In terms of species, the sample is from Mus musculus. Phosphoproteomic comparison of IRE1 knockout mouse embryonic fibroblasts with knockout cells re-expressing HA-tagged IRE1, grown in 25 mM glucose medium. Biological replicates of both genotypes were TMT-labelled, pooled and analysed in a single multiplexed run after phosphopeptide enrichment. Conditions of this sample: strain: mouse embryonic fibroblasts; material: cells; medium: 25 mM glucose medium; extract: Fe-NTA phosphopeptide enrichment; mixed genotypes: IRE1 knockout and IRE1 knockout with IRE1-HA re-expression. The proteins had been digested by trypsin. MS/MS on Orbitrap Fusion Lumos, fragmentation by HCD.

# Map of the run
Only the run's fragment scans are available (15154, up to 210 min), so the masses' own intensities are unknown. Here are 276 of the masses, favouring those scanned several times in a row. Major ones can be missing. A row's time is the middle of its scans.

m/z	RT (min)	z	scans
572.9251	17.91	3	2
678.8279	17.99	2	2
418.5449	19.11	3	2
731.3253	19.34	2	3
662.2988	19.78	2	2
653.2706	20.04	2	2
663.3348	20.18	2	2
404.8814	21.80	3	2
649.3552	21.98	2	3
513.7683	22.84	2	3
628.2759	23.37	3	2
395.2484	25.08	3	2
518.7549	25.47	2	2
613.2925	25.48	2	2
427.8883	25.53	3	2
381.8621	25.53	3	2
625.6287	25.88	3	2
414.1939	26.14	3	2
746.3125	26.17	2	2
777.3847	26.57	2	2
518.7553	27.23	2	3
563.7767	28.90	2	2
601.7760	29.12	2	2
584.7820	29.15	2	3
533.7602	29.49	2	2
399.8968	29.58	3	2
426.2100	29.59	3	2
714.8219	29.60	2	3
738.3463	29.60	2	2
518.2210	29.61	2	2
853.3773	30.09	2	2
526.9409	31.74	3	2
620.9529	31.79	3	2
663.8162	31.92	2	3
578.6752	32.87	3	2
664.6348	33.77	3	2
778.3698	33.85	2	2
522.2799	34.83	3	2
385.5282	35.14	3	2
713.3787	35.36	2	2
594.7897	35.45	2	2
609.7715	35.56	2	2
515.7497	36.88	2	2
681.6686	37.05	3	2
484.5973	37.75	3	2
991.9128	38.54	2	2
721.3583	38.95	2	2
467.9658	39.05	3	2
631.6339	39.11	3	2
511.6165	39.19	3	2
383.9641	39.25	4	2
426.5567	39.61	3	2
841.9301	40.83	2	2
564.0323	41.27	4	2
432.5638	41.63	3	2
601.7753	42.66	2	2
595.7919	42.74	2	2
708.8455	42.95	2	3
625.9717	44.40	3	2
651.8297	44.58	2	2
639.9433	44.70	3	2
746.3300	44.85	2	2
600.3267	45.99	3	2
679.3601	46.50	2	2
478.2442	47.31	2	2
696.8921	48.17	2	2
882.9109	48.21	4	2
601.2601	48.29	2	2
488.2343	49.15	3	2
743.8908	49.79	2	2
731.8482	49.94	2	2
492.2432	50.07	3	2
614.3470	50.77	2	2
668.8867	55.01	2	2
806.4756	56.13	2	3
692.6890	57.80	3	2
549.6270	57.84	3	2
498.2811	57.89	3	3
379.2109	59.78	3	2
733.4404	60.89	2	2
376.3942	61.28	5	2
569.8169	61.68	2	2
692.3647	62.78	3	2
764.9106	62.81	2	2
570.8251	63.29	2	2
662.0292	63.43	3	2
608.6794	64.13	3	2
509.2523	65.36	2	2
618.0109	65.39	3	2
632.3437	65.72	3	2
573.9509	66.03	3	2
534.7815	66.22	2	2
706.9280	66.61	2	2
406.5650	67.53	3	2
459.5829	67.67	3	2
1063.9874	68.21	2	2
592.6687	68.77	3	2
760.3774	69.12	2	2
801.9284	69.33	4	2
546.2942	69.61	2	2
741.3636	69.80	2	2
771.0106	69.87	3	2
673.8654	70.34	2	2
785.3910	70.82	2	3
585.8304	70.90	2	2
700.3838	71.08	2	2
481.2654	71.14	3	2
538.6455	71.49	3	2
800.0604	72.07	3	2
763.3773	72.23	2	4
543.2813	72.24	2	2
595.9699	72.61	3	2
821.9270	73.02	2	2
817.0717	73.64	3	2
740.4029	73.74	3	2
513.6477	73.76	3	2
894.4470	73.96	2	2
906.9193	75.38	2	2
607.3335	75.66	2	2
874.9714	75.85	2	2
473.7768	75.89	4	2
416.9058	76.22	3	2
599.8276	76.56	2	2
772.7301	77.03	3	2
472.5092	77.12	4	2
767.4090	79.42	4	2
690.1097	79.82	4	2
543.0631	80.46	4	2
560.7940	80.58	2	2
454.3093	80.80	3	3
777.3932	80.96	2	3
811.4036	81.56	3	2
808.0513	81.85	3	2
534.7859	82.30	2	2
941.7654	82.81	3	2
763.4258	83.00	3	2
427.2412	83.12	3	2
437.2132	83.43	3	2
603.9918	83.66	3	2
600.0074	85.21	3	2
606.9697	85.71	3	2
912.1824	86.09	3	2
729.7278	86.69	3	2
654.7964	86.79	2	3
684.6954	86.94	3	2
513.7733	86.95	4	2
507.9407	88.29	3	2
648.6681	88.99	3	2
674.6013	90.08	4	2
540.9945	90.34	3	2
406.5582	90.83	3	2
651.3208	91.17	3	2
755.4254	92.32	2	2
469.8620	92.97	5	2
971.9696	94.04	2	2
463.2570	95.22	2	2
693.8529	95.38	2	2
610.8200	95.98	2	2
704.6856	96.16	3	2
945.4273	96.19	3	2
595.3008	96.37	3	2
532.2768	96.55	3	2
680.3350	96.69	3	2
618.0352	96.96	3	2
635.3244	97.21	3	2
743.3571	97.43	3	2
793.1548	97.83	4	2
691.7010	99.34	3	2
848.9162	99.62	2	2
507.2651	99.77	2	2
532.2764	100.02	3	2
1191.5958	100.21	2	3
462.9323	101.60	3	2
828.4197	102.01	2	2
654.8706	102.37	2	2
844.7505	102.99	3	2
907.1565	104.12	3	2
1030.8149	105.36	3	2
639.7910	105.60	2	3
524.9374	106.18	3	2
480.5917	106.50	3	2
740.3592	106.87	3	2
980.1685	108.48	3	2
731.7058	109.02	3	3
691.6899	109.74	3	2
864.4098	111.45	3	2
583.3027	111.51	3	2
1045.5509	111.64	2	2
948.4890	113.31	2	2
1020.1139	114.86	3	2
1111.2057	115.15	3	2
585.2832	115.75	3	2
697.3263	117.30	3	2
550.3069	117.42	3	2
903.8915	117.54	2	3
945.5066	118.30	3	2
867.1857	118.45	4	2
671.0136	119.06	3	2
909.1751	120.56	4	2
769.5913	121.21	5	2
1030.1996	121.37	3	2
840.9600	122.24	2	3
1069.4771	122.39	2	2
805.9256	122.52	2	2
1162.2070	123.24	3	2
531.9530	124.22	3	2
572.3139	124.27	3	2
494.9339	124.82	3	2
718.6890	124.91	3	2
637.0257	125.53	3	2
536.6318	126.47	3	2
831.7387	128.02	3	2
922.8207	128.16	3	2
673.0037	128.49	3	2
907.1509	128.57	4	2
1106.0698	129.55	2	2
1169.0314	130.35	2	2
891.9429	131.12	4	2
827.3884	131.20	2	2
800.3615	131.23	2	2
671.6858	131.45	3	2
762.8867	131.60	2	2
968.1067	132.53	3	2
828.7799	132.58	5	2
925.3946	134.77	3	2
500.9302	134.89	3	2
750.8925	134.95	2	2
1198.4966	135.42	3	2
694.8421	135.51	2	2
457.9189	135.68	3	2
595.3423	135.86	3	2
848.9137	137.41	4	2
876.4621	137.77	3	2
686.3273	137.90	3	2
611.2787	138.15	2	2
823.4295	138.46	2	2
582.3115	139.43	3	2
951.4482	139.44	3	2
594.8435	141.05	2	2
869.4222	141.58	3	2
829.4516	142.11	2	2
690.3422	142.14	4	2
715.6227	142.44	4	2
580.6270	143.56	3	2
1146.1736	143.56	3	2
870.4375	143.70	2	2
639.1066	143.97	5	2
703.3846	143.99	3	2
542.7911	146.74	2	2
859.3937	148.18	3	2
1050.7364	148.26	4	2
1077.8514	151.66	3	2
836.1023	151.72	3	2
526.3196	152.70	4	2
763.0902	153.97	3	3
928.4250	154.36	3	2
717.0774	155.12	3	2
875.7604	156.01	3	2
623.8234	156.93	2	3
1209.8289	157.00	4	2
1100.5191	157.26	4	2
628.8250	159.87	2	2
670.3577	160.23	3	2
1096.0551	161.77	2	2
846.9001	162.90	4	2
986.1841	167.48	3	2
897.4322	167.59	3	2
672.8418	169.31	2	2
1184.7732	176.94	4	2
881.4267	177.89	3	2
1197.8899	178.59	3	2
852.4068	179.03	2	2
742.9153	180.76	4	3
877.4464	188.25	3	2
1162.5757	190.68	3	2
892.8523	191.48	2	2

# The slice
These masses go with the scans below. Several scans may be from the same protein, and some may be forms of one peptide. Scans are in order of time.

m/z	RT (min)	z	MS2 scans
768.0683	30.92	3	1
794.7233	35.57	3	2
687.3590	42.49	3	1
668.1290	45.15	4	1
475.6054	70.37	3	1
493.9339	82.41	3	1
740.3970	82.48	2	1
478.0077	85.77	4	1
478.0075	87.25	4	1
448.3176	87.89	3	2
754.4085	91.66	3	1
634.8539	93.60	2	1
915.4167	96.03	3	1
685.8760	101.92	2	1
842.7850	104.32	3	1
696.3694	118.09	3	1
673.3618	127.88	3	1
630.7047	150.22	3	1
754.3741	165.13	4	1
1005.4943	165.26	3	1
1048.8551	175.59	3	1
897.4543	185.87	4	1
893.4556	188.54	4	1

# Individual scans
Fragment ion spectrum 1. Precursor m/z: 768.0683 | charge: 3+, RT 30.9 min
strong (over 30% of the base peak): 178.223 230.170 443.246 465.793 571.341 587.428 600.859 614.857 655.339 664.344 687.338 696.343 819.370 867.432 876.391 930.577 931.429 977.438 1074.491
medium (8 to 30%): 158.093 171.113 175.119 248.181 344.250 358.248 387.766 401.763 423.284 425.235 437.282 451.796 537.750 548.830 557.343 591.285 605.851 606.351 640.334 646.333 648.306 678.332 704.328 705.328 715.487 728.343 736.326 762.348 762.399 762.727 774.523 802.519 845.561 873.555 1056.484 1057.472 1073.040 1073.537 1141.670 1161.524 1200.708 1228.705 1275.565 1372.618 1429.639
Annotated peaks:
y1 175.119
y7 591.285
y8 648.306
y9 705.328
y10 762.348
y11 819.370
y12 876.391
y13 977.438
y14 1074.491
y14++ 537.750
y15 1161.524
y16 1275.565
y17 1372.618
y18 1429.639
b1 587.428
b2 715.487
b2++ 358.248
b3 802.519
b3++ 401.763
b4 873.555
b4++ 437.282
b5 930.577
b5++ 465.793
b7 1141.670
b7++ 571.341
b8 1228.705
b8++ 614.857
y1-NH3 158.093
y14-H2O 1056.484
y14-NH3 1057.472
b8-H2O++ 605.851
a3 774.523
a4 845.561
a8 1200.708
parent-NH3+++ 762.399
cleaved tag 230.170
b8-H2O++ isotope 606.351
parent-NH3+++ isotope 762.727
Shortlist:
* (+229.16)-K(+229.16)QSAGPNSPTGGGGGGGSGGTR - very strong, 99%

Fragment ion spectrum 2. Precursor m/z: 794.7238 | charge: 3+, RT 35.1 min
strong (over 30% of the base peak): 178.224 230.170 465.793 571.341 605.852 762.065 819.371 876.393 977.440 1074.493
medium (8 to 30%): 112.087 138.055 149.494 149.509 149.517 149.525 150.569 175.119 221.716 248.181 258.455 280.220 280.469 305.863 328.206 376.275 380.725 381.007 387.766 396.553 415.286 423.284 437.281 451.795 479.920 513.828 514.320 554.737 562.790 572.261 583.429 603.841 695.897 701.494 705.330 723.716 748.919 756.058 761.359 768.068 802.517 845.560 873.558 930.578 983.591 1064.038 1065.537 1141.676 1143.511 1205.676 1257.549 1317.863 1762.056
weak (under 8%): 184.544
Relative to scan 1, the neutral mass is about 79.97 Da heavier. Shared peaks include that scan's b7, b7++, y1, y9, y11, y12, y13 and y14.
Annotated peaks:
y1 175.119
y9 705.330
y11 819.371
y12 876.393
y13 977.440
y14 1074.493
b3 802.517
b4 873.558
b4++ 437.281
b5 930.578
b5++ 465.793
b6++ 514.320
b7 1141.676
b7++ 571.341
y15-H3PO4 1143.511
y15-H3PO4++ 572.261
y16-H3PO4 1257.549
b8-H3PO4++ 605.852
a4 845.560
parent-H3PO4+++ 762.065
immonium R-NH3 112.087
cleaved tag 230.170
Shortlist:
* (+229.16)-K(+229.16)QSAGPNS(+79.97)PTGGGGGGGSGGTR - very strong, 99%

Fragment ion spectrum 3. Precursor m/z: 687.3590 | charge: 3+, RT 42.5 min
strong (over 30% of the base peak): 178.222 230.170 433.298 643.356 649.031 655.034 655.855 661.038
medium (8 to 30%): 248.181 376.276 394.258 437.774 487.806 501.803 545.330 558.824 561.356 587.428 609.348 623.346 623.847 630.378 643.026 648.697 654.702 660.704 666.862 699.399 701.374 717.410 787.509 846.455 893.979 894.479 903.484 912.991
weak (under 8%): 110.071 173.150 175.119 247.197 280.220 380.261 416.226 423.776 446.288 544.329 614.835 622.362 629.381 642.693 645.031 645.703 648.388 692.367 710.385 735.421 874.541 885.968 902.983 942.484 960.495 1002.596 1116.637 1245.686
Annotated peaks:
y1 376.276
y2 433.298
y3 561.356
b1 587.428
b3 787.509
b3++ 394.258
b4 874.541
b4++ 437.774
b5 1002.596
b5++ 501.803
b6 1116.637
b6++ 558.824
b7 1245.686
b7++ 623.346
b8++ 666.862
y3-NH3 544.329
y4-H3PO4 630.378
y5-H3PO4 717.410
y6-H3PO4 846.455
y7-H3PO4 960.495
b7-NH3++ 614.835
b9-H3PO4++ 701.374
parent-H3PO4+++ 654.702
cleaved tag 230.170
b7++ isotope 623.847
Shortlist:
* (+229.16)-K(+229.16)AESQNESS(+79.97)QGK(+229.16) - moderate, 80%
* (+229.16)-K(+229.16)AESQNES(+79.97)SQGK(+229.16) - very weak, 15%
These differ only in where the modification sits.

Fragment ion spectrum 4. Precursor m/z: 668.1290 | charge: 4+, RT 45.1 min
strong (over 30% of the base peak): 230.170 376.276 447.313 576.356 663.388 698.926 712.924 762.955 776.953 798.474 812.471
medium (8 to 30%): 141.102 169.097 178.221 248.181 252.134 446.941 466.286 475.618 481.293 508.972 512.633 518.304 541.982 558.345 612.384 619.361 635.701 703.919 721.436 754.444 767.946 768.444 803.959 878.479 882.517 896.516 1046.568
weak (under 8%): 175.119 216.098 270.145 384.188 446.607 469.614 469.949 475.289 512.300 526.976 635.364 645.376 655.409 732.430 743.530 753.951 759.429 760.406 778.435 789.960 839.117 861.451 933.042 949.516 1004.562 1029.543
Annotated peaks:
y1 376.276
y2 447.313
y3 576.356
y4 663.388
y6 878.479
y7 949.516
y8 1046.568
b2 743.530
b7++ 612.384
b8+++ 446.607
b9++ 712.924
b9+++ 475.618
b10++ 776.953
b10+++ 518.304
b11++ 812.471
b11+++ 541.982
b13++ 896.516
y3-H2O 558.345
y4-H2O 645.376
y5-NH3 760.406
y6-NH3 861.451
y8-NH3 1029.543
b9-H2O++ 703.919
b10-H2O++ 767.946
b10-NH3++ 768.444
b11-NH3++ 803.959
internal AP-CO 141.102
internal AP 169.097
internal SQ 216.098
internal PTA-H2O 252.134
internal PTA 270.145
internal PTAN 384.188
cleaved tag 230.170
b8+++ isotope 446.941
Shortlist:
* (+229.16)-RK(+229.16)PPTANNSQAPATNSEAK(+229.16) - very strong, 99%

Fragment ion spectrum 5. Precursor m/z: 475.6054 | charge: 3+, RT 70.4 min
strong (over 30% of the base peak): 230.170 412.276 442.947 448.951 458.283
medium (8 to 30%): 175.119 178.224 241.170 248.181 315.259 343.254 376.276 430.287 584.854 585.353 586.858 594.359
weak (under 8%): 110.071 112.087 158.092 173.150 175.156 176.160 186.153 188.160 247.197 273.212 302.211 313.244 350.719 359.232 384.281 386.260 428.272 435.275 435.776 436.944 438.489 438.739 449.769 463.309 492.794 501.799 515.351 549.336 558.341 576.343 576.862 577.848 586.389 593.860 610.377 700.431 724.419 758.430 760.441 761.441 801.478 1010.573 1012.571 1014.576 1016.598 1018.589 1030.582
Annotated peaks:
y1 175.119
y3++ 302.211
y4++ 359.232
y6++ 458.283
b1 343.254
y1-NH3 158.092
y2-NH3 515.351
y3-NH3 586.389
y4-NH3 700.431
y4-NH3++ 350.719
y5-NH3 801.478
y6-NH3++ 449.769
y7-H3PO4++ 492.794
b2-H3PO4 412.276
b4-H3PO4 610.377
b5-H3PO4 724.419
b7-H3PO4++ 576.862
a1 315.259
parent-H3PO4+++ 442.947
immonium R-NH3 112.087
cleaved tag 230.170
Shortlist:
* (+229.16)-LS(+79.97)PTNAK(+229.16)R - very strong, 98%

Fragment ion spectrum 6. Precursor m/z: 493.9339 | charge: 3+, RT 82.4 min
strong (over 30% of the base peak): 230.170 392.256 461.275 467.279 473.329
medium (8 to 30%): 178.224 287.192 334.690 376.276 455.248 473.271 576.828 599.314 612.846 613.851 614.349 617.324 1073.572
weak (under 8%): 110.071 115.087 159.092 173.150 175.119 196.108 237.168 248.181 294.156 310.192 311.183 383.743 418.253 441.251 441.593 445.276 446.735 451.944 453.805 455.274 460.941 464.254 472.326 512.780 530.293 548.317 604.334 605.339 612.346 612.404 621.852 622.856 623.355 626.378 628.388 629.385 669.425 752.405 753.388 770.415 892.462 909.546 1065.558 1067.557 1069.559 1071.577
Annotated peaks:
y1 376.276
y2 473.329
y2++ 237.168
y5++ 392.256
b1 287.192
b2 473.271
b3 530.293
y3-NH3 612.404
y4-NH3 669.425
y5-NH3++ 383.743
y7-H3PO4 909.546
y7-H3PO4++ 455.274
y8-H3PO4++ 548.317
b4-H3PO4 599.314
b6-H3PO4 753.388
b7-H3PO4++ 455.248
a2 445.276
parent-H3PO4+++ 461.275
internal PGR 311.183
immonium W 159.092
cleaved tag 230.170
Shortlist:
* (+229.16)-GWGS(+79.97)PGRPK(+229.16) - very strong, 99%

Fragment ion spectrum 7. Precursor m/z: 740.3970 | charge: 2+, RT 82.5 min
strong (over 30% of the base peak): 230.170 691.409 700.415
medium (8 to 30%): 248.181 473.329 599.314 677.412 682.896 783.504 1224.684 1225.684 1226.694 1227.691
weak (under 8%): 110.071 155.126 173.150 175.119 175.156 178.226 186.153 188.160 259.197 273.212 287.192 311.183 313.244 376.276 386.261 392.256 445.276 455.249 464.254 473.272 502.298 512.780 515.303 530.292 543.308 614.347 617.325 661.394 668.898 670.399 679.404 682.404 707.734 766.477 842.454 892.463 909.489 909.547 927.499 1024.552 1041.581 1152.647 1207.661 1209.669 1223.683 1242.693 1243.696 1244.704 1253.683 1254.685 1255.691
The same neutral mass as scan 6, at another charge and at about the same time. The peaks in common include scan 6's b1, b2, b3, y1, y2 and y5++.
Annotated peaks:
y1 376.276
y2 473.329
y5 783.504
y5++ 392.256
b1 287.192
b2 473.272
b3 530.292
y5-NH3 766.477
y7-H3PO4 909.547
b4-H3PO4 599.314
b7-H3PO4 909.489
b7-H3PO4++ 455.249
a1 259.197
a2 445.276
a3 502.298
parent-H3PO4++ 691.409
internal PGR 311.183
cleaved tag 230.170
Shortlist:
* (+229.16)-GWGS(+79.97)PGRPK(+229.16) - very strong, 99%

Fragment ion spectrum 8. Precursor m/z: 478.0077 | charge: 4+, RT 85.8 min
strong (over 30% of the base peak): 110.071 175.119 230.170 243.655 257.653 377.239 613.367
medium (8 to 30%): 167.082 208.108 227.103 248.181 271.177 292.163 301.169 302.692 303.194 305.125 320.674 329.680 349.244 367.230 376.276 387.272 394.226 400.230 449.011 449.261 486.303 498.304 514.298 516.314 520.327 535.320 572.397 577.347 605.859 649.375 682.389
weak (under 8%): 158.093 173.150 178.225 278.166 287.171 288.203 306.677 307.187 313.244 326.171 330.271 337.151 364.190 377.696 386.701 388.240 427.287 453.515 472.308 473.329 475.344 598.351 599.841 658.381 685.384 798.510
Annotated peaks:
y1 175.119
y2 288.203
y3 387.272
y4 516.314
y5 613.367
y5++ 307.187
b1 377.239
b2 514.298
b2++ 257.653
b3++ 301.169
b4++ 329.680
b5++ 386.701
y1-NH3 158.093
y2-NH3 271.177
y4-H2O 498.304
y6-H3PO4 682.389
y7-H3PO4++ 520.327
y8-H3PO4++ 577.347
y9-H3PO4++ 605.859
y10-H3PO4++ 649.375
b3-H2O++ 292.163
b4-H2O++ 320.674
b5-H2O++ 377.696
b7-H3PO4++ 599.841
a1 349.244
a2 486.303
parent-H3PO4++++ 453.515
internal PE 227.103
internal PEV 326.171
internal NK(+229.16) 472.308
immonium H 110.071
cleaved tag 230.170
Shortlist:
* (+229.16)-FHSGNK(+229.16)S(+79.97)PEVLR - very strong, 99%

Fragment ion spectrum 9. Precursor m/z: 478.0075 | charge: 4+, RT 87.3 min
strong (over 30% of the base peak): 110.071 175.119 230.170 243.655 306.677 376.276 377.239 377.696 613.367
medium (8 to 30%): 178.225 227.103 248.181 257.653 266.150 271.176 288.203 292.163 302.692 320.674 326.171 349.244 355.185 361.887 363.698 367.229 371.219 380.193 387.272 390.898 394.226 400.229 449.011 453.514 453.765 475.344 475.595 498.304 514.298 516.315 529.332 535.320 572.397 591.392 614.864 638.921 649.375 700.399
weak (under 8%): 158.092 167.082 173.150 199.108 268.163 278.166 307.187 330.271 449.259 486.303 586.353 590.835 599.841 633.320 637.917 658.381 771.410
Same precursor as scan 8. A modification may sit on another residue here, which would move the fragments between the two sites. The peaks in common include scan 8's b2, b2++, y1, y2, y3, y4, y5 and y5++.
Annotated peaks:
y1 175.119
y2 288.203
y3 387.272
y4 516.315
y5 613.367
y5++ 307.187
y6 700.399
y7++ 529.332
y8++ 586.353
y9++ 614.864
b1 377.239
b2 514.298
b2++ 257.653
y1-NH3 158.092
y2-NH3 271.176
y4-H2O 498.304
y10-H3PO4++ 649.375
b3-H3PO4++ 292.163
b4-H3PO4++ 320.674
b5-H3PO4++ 377.696
b7-H3PO4++ 599.841
a1 349.244
a2 486.303
parent-H3PO4++++ 453.514
internal PE-CO 199.108
internal PE 227.103
internal PEV 326.171
immonium H 110.071
cleaved tag 230.170
parent-H3PO4++++ isotope 453.765
Shortlist:
* (+229.16)-FHS(+79.97)GNK(+229.16)SPEVLR - very strong, 99%

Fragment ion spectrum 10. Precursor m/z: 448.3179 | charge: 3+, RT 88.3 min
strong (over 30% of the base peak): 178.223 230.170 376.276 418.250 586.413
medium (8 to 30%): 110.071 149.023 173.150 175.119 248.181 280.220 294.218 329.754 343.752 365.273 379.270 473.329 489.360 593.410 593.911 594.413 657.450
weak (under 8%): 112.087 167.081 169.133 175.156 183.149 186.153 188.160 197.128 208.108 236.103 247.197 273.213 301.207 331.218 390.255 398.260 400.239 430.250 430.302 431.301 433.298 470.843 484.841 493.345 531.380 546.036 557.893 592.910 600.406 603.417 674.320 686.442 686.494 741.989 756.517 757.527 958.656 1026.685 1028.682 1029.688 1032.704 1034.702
Annotated peaks: nothing assigned
Shortlist: none found

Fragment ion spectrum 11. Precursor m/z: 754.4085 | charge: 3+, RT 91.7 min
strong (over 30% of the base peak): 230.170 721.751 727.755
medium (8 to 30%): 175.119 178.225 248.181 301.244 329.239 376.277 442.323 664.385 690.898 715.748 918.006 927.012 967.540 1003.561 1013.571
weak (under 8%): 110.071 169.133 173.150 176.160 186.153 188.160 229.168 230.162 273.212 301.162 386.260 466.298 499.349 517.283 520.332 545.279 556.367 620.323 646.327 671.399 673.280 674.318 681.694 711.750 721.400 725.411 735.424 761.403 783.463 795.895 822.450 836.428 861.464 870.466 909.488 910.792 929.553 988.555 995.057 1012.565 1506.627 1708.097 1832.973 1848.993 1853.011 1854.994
Annotated peaks:
y1 376.277
y3 520.332
y5 664.385
y6 735.424
y7 822.450
y8 909.488
y11++ 690.898
b1 329.239
b2 442.323
b3 499.349
b4 556.367
y12-H3PO4++ 725.411
y16-H3PO4++ 861.464
y17-H3PO4++ 918.006
b7-H3PO4 783.463
b11-H3PO4++ 671.399
a1 301.244
parent-H3PO4+++ 721.751
cleaved tag 230.170
Shortlist:
* (+229.16)-VLGGTGS(+79.97)GGK(+229.16)SSAGSGSK(+229.16) - strong, 85%
* (+229.16)-VLGGT(+79.97)GSGGK(+229.16)SSAGSGSK(+229.16) - very weak, 10%
These differ only in where the modification sits.

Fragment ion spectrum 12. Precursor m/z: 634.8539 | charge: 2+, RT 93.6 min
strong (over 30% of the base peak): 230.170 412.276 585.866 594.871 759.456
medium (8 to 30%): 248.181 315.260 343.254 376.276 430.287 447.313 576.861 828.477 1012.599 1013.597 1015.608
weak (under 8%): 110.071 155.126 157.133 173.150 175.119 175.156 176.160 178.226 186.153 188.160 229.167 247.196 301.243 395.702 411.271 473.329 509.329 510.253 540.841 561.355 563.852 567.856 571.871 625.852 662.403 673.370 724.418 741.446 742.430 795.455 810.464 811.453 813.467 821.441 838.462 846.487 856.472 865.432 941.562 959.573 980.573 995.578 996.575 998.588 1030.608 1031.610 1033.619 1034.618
Annotated peaks:
y1 376.276
y2 447.313
y3 561.355
y4 662.403
y5 759.456
b1 343.254
b2 510.253
y2-NH3 430.287
y5-H2O 741.446
y5-NH3 742.430
y6-H3PO4 828.477
b2-H3PO4 412.276
b3-H3PO4 509.329
b5-H3PO4 724.418
b6-H3PO4 795.455
a1 315.260
parent-H3PO4++ 585.866
parent-H2O++ 625.852
cleaved tag 230.170
Shortlist:
* (+229.16)-LS(+79.97)PTNAK(+229.16) - very strong, 99%

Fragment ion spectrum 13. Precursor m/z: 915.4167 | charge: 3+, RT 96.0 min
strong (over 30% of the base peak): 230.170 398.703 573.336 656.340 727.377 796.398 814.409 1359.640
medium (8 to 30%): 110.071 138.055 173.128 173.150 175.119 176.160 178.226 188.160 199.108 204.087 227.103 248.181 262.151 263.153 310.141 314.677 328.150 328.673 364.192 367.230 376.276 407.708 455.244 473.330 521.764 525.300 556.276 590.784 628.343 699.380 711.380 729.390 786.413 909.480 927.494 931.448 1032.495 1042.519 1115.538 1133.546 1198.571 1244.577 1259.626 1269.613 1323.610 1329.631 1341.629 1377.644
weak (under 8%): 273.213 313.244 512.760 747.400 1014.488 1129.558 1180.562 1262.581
Annotated peaks:
y1 175.119
y2 262.151
y5 573.336
b1 367.230
b3 525.300
b3++ 263.153
b4 656.340
b4++ 328.673
b5 727.377
b5++ 364.192
b6 814.409
b6++ 407.708
b7 927.494
b8 1042.519
b8++ 521.764
b9 1129.558
y7-H3PO4 729.390
y9-H3PO4 931.448
y10-H3PO4 1032.495
y11-H3PO4 1133.546
y12-H3PO4 1262.581
y13-H3PO4 1359.640
b6-H2O 796.398
b6-H2O++ 398.703
b7-H2O 909.480
b7-H2O++ 455.244
b8-H2O++ 512.760
b9-H2O++ 556.276
b10-H2O 1198.571
b11-H2O 1269.613
a4 628.343
a5 699.380
a6 786.413
internal PT 199.108
internal PE 227.103
internal PET-H2O 310.141
internal PET 328.150
immonium H 110.071
cleaved tag 230.170
Shortlist:
* (+229.16)-HTGMASIDSSAPETTSDSS(+79.97)PTLSR - moderate, 70%
* (+229.16)-HTGMASIDSSAPETTS(+79.97)DSSPTLSR - very weak, 15%
* (+229.16)-HTGMASIDSSAPETTSDS(+79.97)SPTLSR - very weak, 10%
These differ only in where the modification sits.

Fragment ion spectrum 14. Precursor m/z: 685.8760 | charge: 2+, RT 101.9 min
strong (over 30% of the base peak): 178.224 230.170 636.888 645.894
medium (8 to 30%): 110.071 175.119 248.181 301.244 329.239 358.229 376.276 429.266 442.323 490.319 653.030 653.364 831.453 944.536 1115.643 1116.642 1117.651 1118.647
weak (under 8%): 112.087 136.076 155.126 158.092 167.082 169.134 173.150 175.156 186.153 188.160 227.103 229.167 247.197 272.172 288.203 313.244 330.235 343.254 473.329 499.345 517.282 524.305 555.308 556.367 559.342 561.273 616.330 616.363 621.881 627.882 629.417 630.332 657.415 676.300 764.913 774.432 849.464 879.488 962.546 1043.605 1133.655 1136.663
Relative to scan 11, the neutral mass is about 890.47 Da lighter. The peaks in common include scan 11's b1, b2, b3, b4 and y1.
Annotated peaks:
y1 376.276
y3 490.319
b1 329.239
b2 442.323
b3 499.345
b4 556.367
b5 657.415
y4-H3PO4 559.342
y5-H3PO4 616.363
y7-H3PO4 774.432
y8-H3PO4 831.453
y9-H3PO4 944.536
a1 301.244
a5 629.417
parent-H3PO4++ 636.888
cleaved tag 230.170
Shortlist:
* (+229.16)-VLGGTGS(+79.97)GGK(+229.16) - very strong, 98%

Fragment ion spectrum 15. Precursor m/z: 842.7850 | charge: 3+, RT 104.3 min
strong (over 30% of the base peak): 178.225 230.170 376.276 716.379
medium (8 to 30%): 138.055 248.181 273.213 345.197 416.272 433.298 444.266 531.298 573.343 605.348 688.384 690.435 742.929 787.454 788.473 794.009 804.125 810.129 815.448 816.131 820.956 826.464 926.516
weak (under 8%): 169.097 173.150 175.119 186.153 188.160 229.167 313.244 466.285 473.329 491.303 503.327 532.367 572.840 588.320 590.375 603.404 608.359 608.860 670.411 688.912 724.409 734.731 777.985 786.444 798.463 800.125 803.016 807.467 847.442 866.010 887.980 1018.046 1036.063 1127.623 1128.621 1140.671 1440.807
Annotated peaks:
y1 376.276
y2 491.303
y3 590.375
y5 788.473
b1 345.197
b2 444.266
b3 531.298
b4 588.320
b5 716.379
b6 815.448
b11++ 742.929
b12++ 786.444
y3-NH3 573.343
y12-H3PO4++ 807.467
b13-H3PO4++ 820.956
a2 416.272
a5 688.384
a6 787.454
parent-H3PO4+++ 810.129
internal PSAGK(+229.16) 670.411
cleaved tag 230.170
Shortlist:
* (+229.16)-DVSGQVPSAGK(+229.16)SS(+79.97)PTVDK(+229.16) - strong, 90%

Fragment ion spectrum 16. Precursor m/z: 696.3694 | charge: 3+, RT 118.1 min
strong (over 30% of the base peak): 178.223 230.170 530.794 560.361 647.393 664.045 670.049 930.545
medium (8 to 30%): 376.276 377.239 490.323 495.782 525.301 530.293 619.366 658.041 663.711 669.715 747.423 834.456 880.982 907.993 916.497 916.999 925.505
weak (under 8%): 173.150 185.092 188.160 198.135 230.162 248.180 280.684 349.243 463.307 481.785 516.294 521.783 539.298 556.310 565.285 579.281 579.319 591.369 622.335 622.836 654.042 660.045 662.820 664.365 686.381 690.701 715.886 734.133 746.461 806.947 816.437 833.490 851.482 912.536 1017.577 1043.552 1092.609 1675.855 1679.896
Annotated peaks:
y1 376.276
y2 463.307
y3 560.361
y3++ 280.684
y4 647.393
y5 746.461
y6 833.490
y7 930.545
b1 377.239
b2 490.323
b3 619.366
b4 747.423
b5 834.456
b6++ 495.782
b7++ 579.281
y7-H2O 912.536
y13-H3PO4++ 806.947
b7-H3PO4++ 530.293
b9-H3PO4++ 622.335
a1 349.243
a3 591.369
parent-H3PO4+++ 663.711
parent-NH3+++ 690.701
cleaved tag 230.170
b7-H3PO4++ isotope 530.794
b9-H3PO4++ isotope 622.836
Shortlist:
* (+229.16)-FLEQSRS(+79.97)PSVSPSK(+229.16) - very strong, 98%

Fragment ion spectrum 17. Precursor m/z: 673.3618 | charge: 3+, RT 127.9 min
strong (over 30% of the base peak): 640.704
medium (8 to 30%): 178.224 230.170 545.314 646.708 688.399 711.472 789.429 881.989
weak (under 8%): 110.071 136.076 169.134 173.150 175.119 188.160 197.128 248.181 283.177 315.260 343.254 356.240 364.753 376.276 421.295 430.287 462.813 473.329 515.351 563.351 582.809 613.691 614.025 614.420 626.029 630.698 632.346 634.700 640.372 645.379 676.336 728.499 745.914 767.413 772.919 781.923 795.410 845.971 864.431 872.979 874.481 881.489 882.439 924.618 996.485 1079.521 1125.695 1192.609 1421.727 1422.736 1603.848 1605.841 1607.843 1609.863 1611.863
Annotated peaks:
y1 376.276
y4 728.499
y4++ 364.753
y5++ 421.295
b1 343.254
b2 430.287
b3 545.314
b4 632.346
b5 795.410
b6 882.439
b7 996.485
y2-NH3 515.351
y3-NH3 614.420
y4-NH3 711.472
y4-NH3++ 356.240
y6-H3PO4 924.618
y6-H3PO4++ 462.813
y8-H3PO4 1125.695
y8-H3PO4++ 563.351
y10-H3PO4++ 688.399
y11-H3PO4++ 745.914
y12-H3PO4++ 789.429
b6-H2O 864.431
b8-H3PO4 1079.521
b9-H3PO4 1192.609
b12-H3PO4++ 772.919
a1 315.260
a5 767.413
parent-H3PO4+++ 640.704
internal PV-CO 169.134
internal PV 197.128
immonium Y 136.076
cleaved tag 230.170
Shortlist:
* (+229.16)-LSDSYSNT(+79.97)LPVRK(+229.16) - very strong, 99%

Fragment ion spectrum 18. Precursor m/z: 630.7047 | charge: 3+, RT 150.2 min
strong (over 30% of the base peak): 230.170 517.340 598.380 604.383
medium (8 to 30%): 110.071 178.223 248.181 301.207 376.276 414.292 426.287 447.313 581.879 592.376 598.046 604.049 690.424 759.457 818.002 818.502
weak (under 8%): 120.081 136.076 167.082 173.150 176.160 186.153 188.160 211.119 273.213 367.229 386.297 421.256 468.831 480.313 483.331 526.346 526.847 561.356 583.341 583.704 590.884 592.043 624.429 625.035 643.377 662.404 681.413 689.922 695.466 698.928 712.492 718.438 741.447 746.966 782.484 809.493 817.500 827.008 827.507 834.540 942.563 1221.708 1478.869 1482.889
Compared with scan 12, this peptide measures about 621.40 Da heavier. Shared peaks include scan 12's y1, y2, y3, y4 and y5.
Annotated peaks:
y1 376.276
y2 447.313
y3 561.356
y4 662.404
y5 759.457
b1 301.207
b2 414.292
b4 624.429
b5 695.466
b6++ 426.287
y5-H2O 741.447
y11-H3PO4++ 689.922
b6-NH3 834.540
b8-H3PO4++ 517.340
a1 273.213
a2 386.297
parent-H3PO4+++ 598.046
parent-NH3+++ 625.035
cleaved tag 230.170
y11-H3PO4++ isotope 690.424
Shortlist:
* (+229.16)-ALPLARLS(+79.97)PTNAK(+229.16) - very strong, 99%

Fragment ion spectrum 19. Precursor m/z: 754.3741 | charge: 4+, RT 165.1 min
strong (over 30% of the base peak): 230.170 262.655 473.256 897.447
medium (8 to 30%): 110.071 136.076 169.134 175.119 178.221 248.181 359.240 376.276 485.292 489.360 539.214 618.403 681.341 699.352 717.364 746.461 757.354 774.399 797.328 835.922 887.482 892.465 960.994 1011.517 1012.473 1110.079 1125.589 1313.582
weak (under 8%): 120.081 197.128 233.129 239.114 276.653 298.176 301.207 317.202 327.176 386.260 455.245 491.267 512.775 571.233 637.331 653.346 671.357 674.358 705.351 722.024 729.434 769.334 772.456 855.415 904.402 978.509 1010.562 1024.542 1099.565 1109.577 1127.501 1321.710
Annotated peaks:
y1 175.119
y3 359.240
y5 637.331
y7 897.447
y8 1012.473
y9 1127.501
y10 1313.582
y11++ 835.922
y12++ 892.465
y13++ 960.994
y14++ 1011.517
y16++ 1109.577
b1 317.202
b3 571.233
b5 797.328
b3-H3PO4 473.256
b5-H3PO4 699.352
a5 769.334
internal PV-CO 169.134
internal PV 197.128
internal TH 239.114
internal PVT 298.176
internal DPYY 539.214
internal LK(+229.16)WD 772.456
internal K(+229.16)WDD 774.399
immonium H 110.071
immonium Y 136.076
cleaved tag 230.170
y16++ isotope 1110.079
Shortlist:
* (+229.16)-SSS(+79.97)PEPVTHLK(+229.16)WDDPYYDIAR - moderate, 70%
* (+229.16)-SS(+79.97)SPEPVTHLK(+229.16)WDDPYYDIAR - very weak, 25%
These differ only in where the modification sits.

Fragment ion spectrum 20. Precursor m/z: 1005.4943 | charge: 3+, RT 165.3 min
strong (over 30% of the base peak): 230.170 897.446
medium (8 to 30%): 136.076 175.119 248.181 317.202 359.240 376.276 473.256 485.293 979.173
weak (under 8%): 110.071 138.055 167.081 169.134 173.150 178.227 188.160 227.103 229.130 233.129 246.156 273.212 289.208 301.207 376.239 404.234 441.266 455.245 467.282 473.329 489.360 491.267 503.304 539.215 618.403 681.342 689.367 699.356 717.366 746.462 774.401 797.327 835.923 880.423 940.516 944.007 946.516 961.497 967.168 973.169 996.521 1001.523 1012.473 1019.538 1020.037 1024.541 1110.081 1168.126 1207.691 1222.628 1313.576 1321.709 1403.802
Annotated peaks:
y1 175.119
y2 246.156
y3 359.240
y7 897.446
y8 1012.473
y10 1313.576
y11++ 835.923
y18++ 1222.628
b1 317.202
b2 404.234
b5 797.327
y2-NH3 229.130
y7-NH3 880.423
b3-H3PO4 473.256
b5-H3PO4 699.356
b8-H3PO4 996.521
a1 289.208
a2 376.239
internal PE 227.103
internal DPYY 539.215
internal K(+229.16)WDD 774.401
immonium H 110.071
immonium Y 136.076
cleaved tag 230.170
Shortlist:
* (+229.16)-SSS(+79.97)PEPVTHLK(+229.16)WDDPYYDIAR - weak, 60%
* (+229.16)-SSSPEPVT(+79.97)HLK(+229.16)WDDPYYDIAR - weak, 40%
These differ only in where the modification sits.

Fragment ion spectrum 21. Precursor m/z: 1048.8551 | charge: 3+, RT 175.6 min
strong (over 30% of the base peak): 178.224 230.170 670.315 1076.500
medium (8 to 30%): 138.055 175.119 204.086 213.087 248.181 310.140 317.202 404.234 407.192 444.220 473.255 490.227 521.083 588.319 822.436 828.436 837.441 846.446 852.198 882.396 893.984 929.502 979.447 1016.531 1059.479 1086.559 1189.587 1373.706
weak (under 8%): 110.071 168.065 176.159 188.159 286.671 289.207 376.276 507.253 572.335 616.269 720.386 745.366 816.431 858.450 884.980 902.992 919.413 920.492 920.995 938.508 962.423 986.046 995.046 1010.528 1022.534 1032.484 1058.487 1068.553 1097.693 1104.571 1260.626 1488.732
Annotated peaks:
y1 175.119
y5 507.253
y6 670.315
y8 882.396
y9 979.447
y9++ 490.227
y10 1076.500
y11 1189.587
y12 1260.626
y13 1373.706
y14 1488.732
b1 317.202
b2 404.234
y9-NH3 962.423
y10-H2O 1058.487
y10-NH3 1059.479
b3-H3PO4 473.255
b6-H3PO4 745.366
b7-H3PO4 858.450
b9-H3PO4 1086.559
b12-H3PO4++ 837.441
b13-H3PO4++ 893.984
b14-H3PO4++ 929.502
b15-H3PO4++ 986.046
a1 289.207
internal PD 213.087
internal PPD 310.140
internal PPPD 407.192
internal DK(+229.16)D 588.319
cleaved tag 230.170
Shortlist:
* (+229.16)-SSS(+79.97)TGNLLDK(+229.16)DDLALPPPDYGTSSR - moderate, 75%
* (+229.16)-SSST(+79.97)GNLLDK(+229.16)DDLALPPPDYGTSSR - very weak, 20%
These differ only in where the modification sits.

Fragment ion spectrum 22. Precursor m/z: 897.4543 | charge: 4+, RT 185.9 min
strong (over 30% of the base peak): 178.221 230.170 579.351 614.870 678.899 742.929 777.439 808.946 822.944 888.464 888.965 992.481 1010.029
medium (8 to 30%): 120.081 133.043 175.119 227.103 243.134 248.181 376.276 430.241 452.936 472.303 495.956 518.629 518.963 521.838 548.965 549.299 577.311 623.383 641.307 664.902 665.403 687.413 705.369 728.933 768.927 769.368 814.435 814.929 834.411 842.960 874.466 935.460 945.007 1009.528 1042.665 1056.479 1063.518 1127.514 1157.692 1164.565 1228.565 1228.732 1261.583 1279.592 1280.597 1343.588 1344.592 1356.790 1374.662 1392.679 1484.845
Annotated peaks:
y1 175.119
y5 641.307
y6 769.368
y9 1056.479
y10 1127.514
y11 1228.565
y12 1343.588
b4++ 472.303
b5 1042.665
b5++ 521.838
b6 1157.692
b6++ 579.351
b7 1228.732
b7++ 614.870
b8 1356.790
b8++ 678.899
b9 1484.845
b9++ 742.929
b10++ 822.944
b11++ 888.464
b12++ 945.007
b13++ 1009.528
y4-CH4SO 430.241
y5-CH4SO 577.311
y6-CH4SO 705.369
y7-CH4SO 834.411
y8-CH4SO 935.460
y9-CH4SO 992.481
y10-CH4SO 1063.518
y11-CH4SO 1164.565
y12-CH4SO 1279.592
y13-CH4SO 1392.679
b10-NH3++ 814.435
internal LE 243.134
immonium F 120.081
immonium C(cam) 133.043
cleaved tag 230.170
b10-NH3++ isotope 814.929
b11++ isotope 888.965
b13++ isotope 1010.029
y12-CH4SO isotope 1280.597
y12 isotope 1344.592
Shortlist:
* (+229.16)-K(+229.16)QVEVDAQQC(+57.02)MLEILDTAGTEQFTAM(+15.99)R - very strong, 99%

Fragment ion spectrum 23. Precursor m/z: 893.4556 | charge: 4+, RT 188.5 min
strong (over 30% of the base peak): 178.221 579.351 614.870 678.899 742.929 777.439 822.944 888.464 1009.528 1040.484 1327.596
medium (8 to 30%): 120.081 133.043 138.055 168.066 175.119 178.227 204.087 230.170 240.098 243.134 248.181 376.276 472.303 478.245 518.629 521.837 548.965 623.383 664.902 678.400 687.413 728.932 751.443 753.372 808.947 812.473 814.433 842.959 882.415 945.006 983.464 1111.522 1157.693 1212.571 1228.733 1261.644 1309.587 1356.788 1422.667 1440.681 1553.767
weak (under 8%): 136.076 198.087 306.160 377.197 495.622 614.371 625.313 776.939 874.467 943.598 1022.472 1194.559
Against scan 22, this peptide measures about 15.99 Da lighter. Shared peaks include scan 22's b8, b8++, b9++, b10++, b11++, b12++, b13++ and y1. Moved by the same mass: that scan's y5 to 625.313, y6 to 753.372, y9 to 1040.484, y10 to 1111.522, y11 to 1212.571.
Annotated peaks:
y1 175.119
y2 306.160
y3 377.197
y4 478.245
y5 625.313
y6 753.372
y7 882.415
y8 983.464
y9 1040.484
y10 1111.522
y11 1212.571
y12 1327.596
y13 1440.681
y14 1553.767
b4 943.598
b4++ 472.303
b5++ 521.837
b6 1157.693
b6++ 579.351
b7 1228.733
b7++ 614.870
b8 1356.788
b8++ 678.899
b9++ 742.929
b10++ 822.944
b11++ 888.464
b12++ 945.006
b13++ 1009.528
y9-H2O 1022.472
y11-H2O 1194.559
y12-H2O 1309.587
y13-H2O 1422.667
b10-NH3++ 814.433
internal LE 243.134
immonium F 120.081
immonium C(cam) 133.043
cleaved tag 230.170
Shortlist:
* (+229.16)-K(+229.16)QVEVDAQQC(+57.02)MLEILDTAGTEQFTAMR - very strong, 99%

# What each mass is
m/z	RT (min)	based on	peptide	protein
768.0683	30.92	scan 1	(+229.16)-K(+229.16)QSAGPNSPTGGGGGGGSGGTR	Zswim8
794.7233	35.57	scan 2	(+229.16)-K(+229.16)QSAGPNS(+79.97)PTGGGGGGGSGGTR	Zswim8
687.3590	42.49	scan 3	(+229.16)-K(+229.16)AESQNESS(+79.97)QGK(+229.16) (site uncertain)	Tlk1
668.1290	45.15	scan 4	(+229.16)-RK(+229.16)PPTANNSQAPATNSEAK(+229.16)	Tlk1
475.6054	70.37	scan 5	(+229.16)-LS(+79.97)PTNAK(+229.16)R	Pms2
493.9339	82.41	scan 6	(+229.16)-GWGS(+79.97)PGRPK(+229.16)	Zswim8
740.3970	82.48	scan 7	(+229.16)-GWGS(+79.97)PGRPK(+229.16)	Zswim8
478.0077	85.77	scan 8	(+229.16)-FHSGNK(+229.16)S(+79.97)PEVLR	Clcc1
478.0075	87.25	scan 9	(+229.16)-FHS(+79.97)GNK(+229.16)SPEVLR	Clcc1
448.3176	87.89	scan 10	no label	-
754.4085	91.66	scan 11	(+229.16)-VLGGTGS(+79.97)GGK(+229.16)SSAGSGSK(+229.16) (site uncertain)	Zswim8
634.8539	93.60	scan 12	(+229.16)-LS(+79.97)PTNAK(+229.16)	Pms2
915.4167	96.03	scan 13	(+229.16)-HTGMASIDSSAPETTSDSS(+79.97)PTLSR (site uncertain)	Zswim8
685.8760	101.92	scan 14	(+229.16)-VLGGTGS(+79.97)GGK(+229.16)	Zswim8
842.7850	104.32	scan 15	(+229.16)-DVSGQVPSAGK(+229.16)SS(+79.97)PTVDK(+229.16)	Clcc1
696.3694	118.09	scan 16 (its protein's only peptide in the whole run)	(+229.16)-FLEQSRS(+79.97)PSVSPSK(+229.16)	Vps50 (rests on one peptide)
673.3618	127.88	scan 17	(+229.16)-LSDSYSNT(+79.97)LPVRK(+229.16)	Baiap2
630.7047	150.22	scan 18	(+229.16)-ALPLARLS(+79.97)PTNAK(+229.16)	Pms2
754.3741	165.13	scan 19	(+229.16)-SSS(+79.97)PEPVTHLK(+229.16)WDDPYYDIAR (site uncertain)	Arhgap1
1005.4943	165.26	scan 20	(+229.16)-SSS(+79.97)PEPVTHLK(+229.16)WDDPYYDIAR (site uncertain)	Arhgap1
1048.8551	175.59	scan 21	(+229.16)-SSS(+79.97)TGNLLDK(+229.16)DDLALPPPDYGTSSR (site uncertain)	Baiap2
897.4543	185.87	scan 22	(+229.16)-K(+229.16)QVEVDAQQC(+57.02)MLEILDTAGTEQFTAM(+15.99)R	Rap1b
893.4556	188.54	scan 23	(+229.16)-K(+229.16)QVEVDAQQC(+57.02)MLEILDTAGTEQFTAMR	Rap1b

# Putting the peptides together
- Scans 1, 2, 6, 7, 11, 13 and 14: 5 peptides of Zinc finger SWIM domain-containing protein 8 (Zswim8, Q3UHH1). These scans cover residues 46-67, 584-601, 1129-1137 and 1140-1163 of its 1832 residues.
- Scans 3 and 4: 2 peptides of Serine/threonine-protein kinase tousled-like 1 (Tlk1, Q8C0V0). These scans cover residues 126-137 and 349-367 of its 766 residues.
- Scans 5, 12 and 18: 3 peptides of Mismatch repair endonuclease PMS2 (Pms2, P54279). These scans cover residues 562-575 of its 859 residues.
- Scans 8, 9 and 15: 2 peptides of Chloride channel CLIC-like protein 1 (Clcc1, Q99LI2). These scans cover residues 427-438 and 486-503 of its 539 residues.
- Scans 17 and 21: 2 peptides of BAR/IMD domain-containing adapter protein 2 (Baiap2, Q8BKX1). These scans cover residues 334-346 and 453-477 of its 535 residues.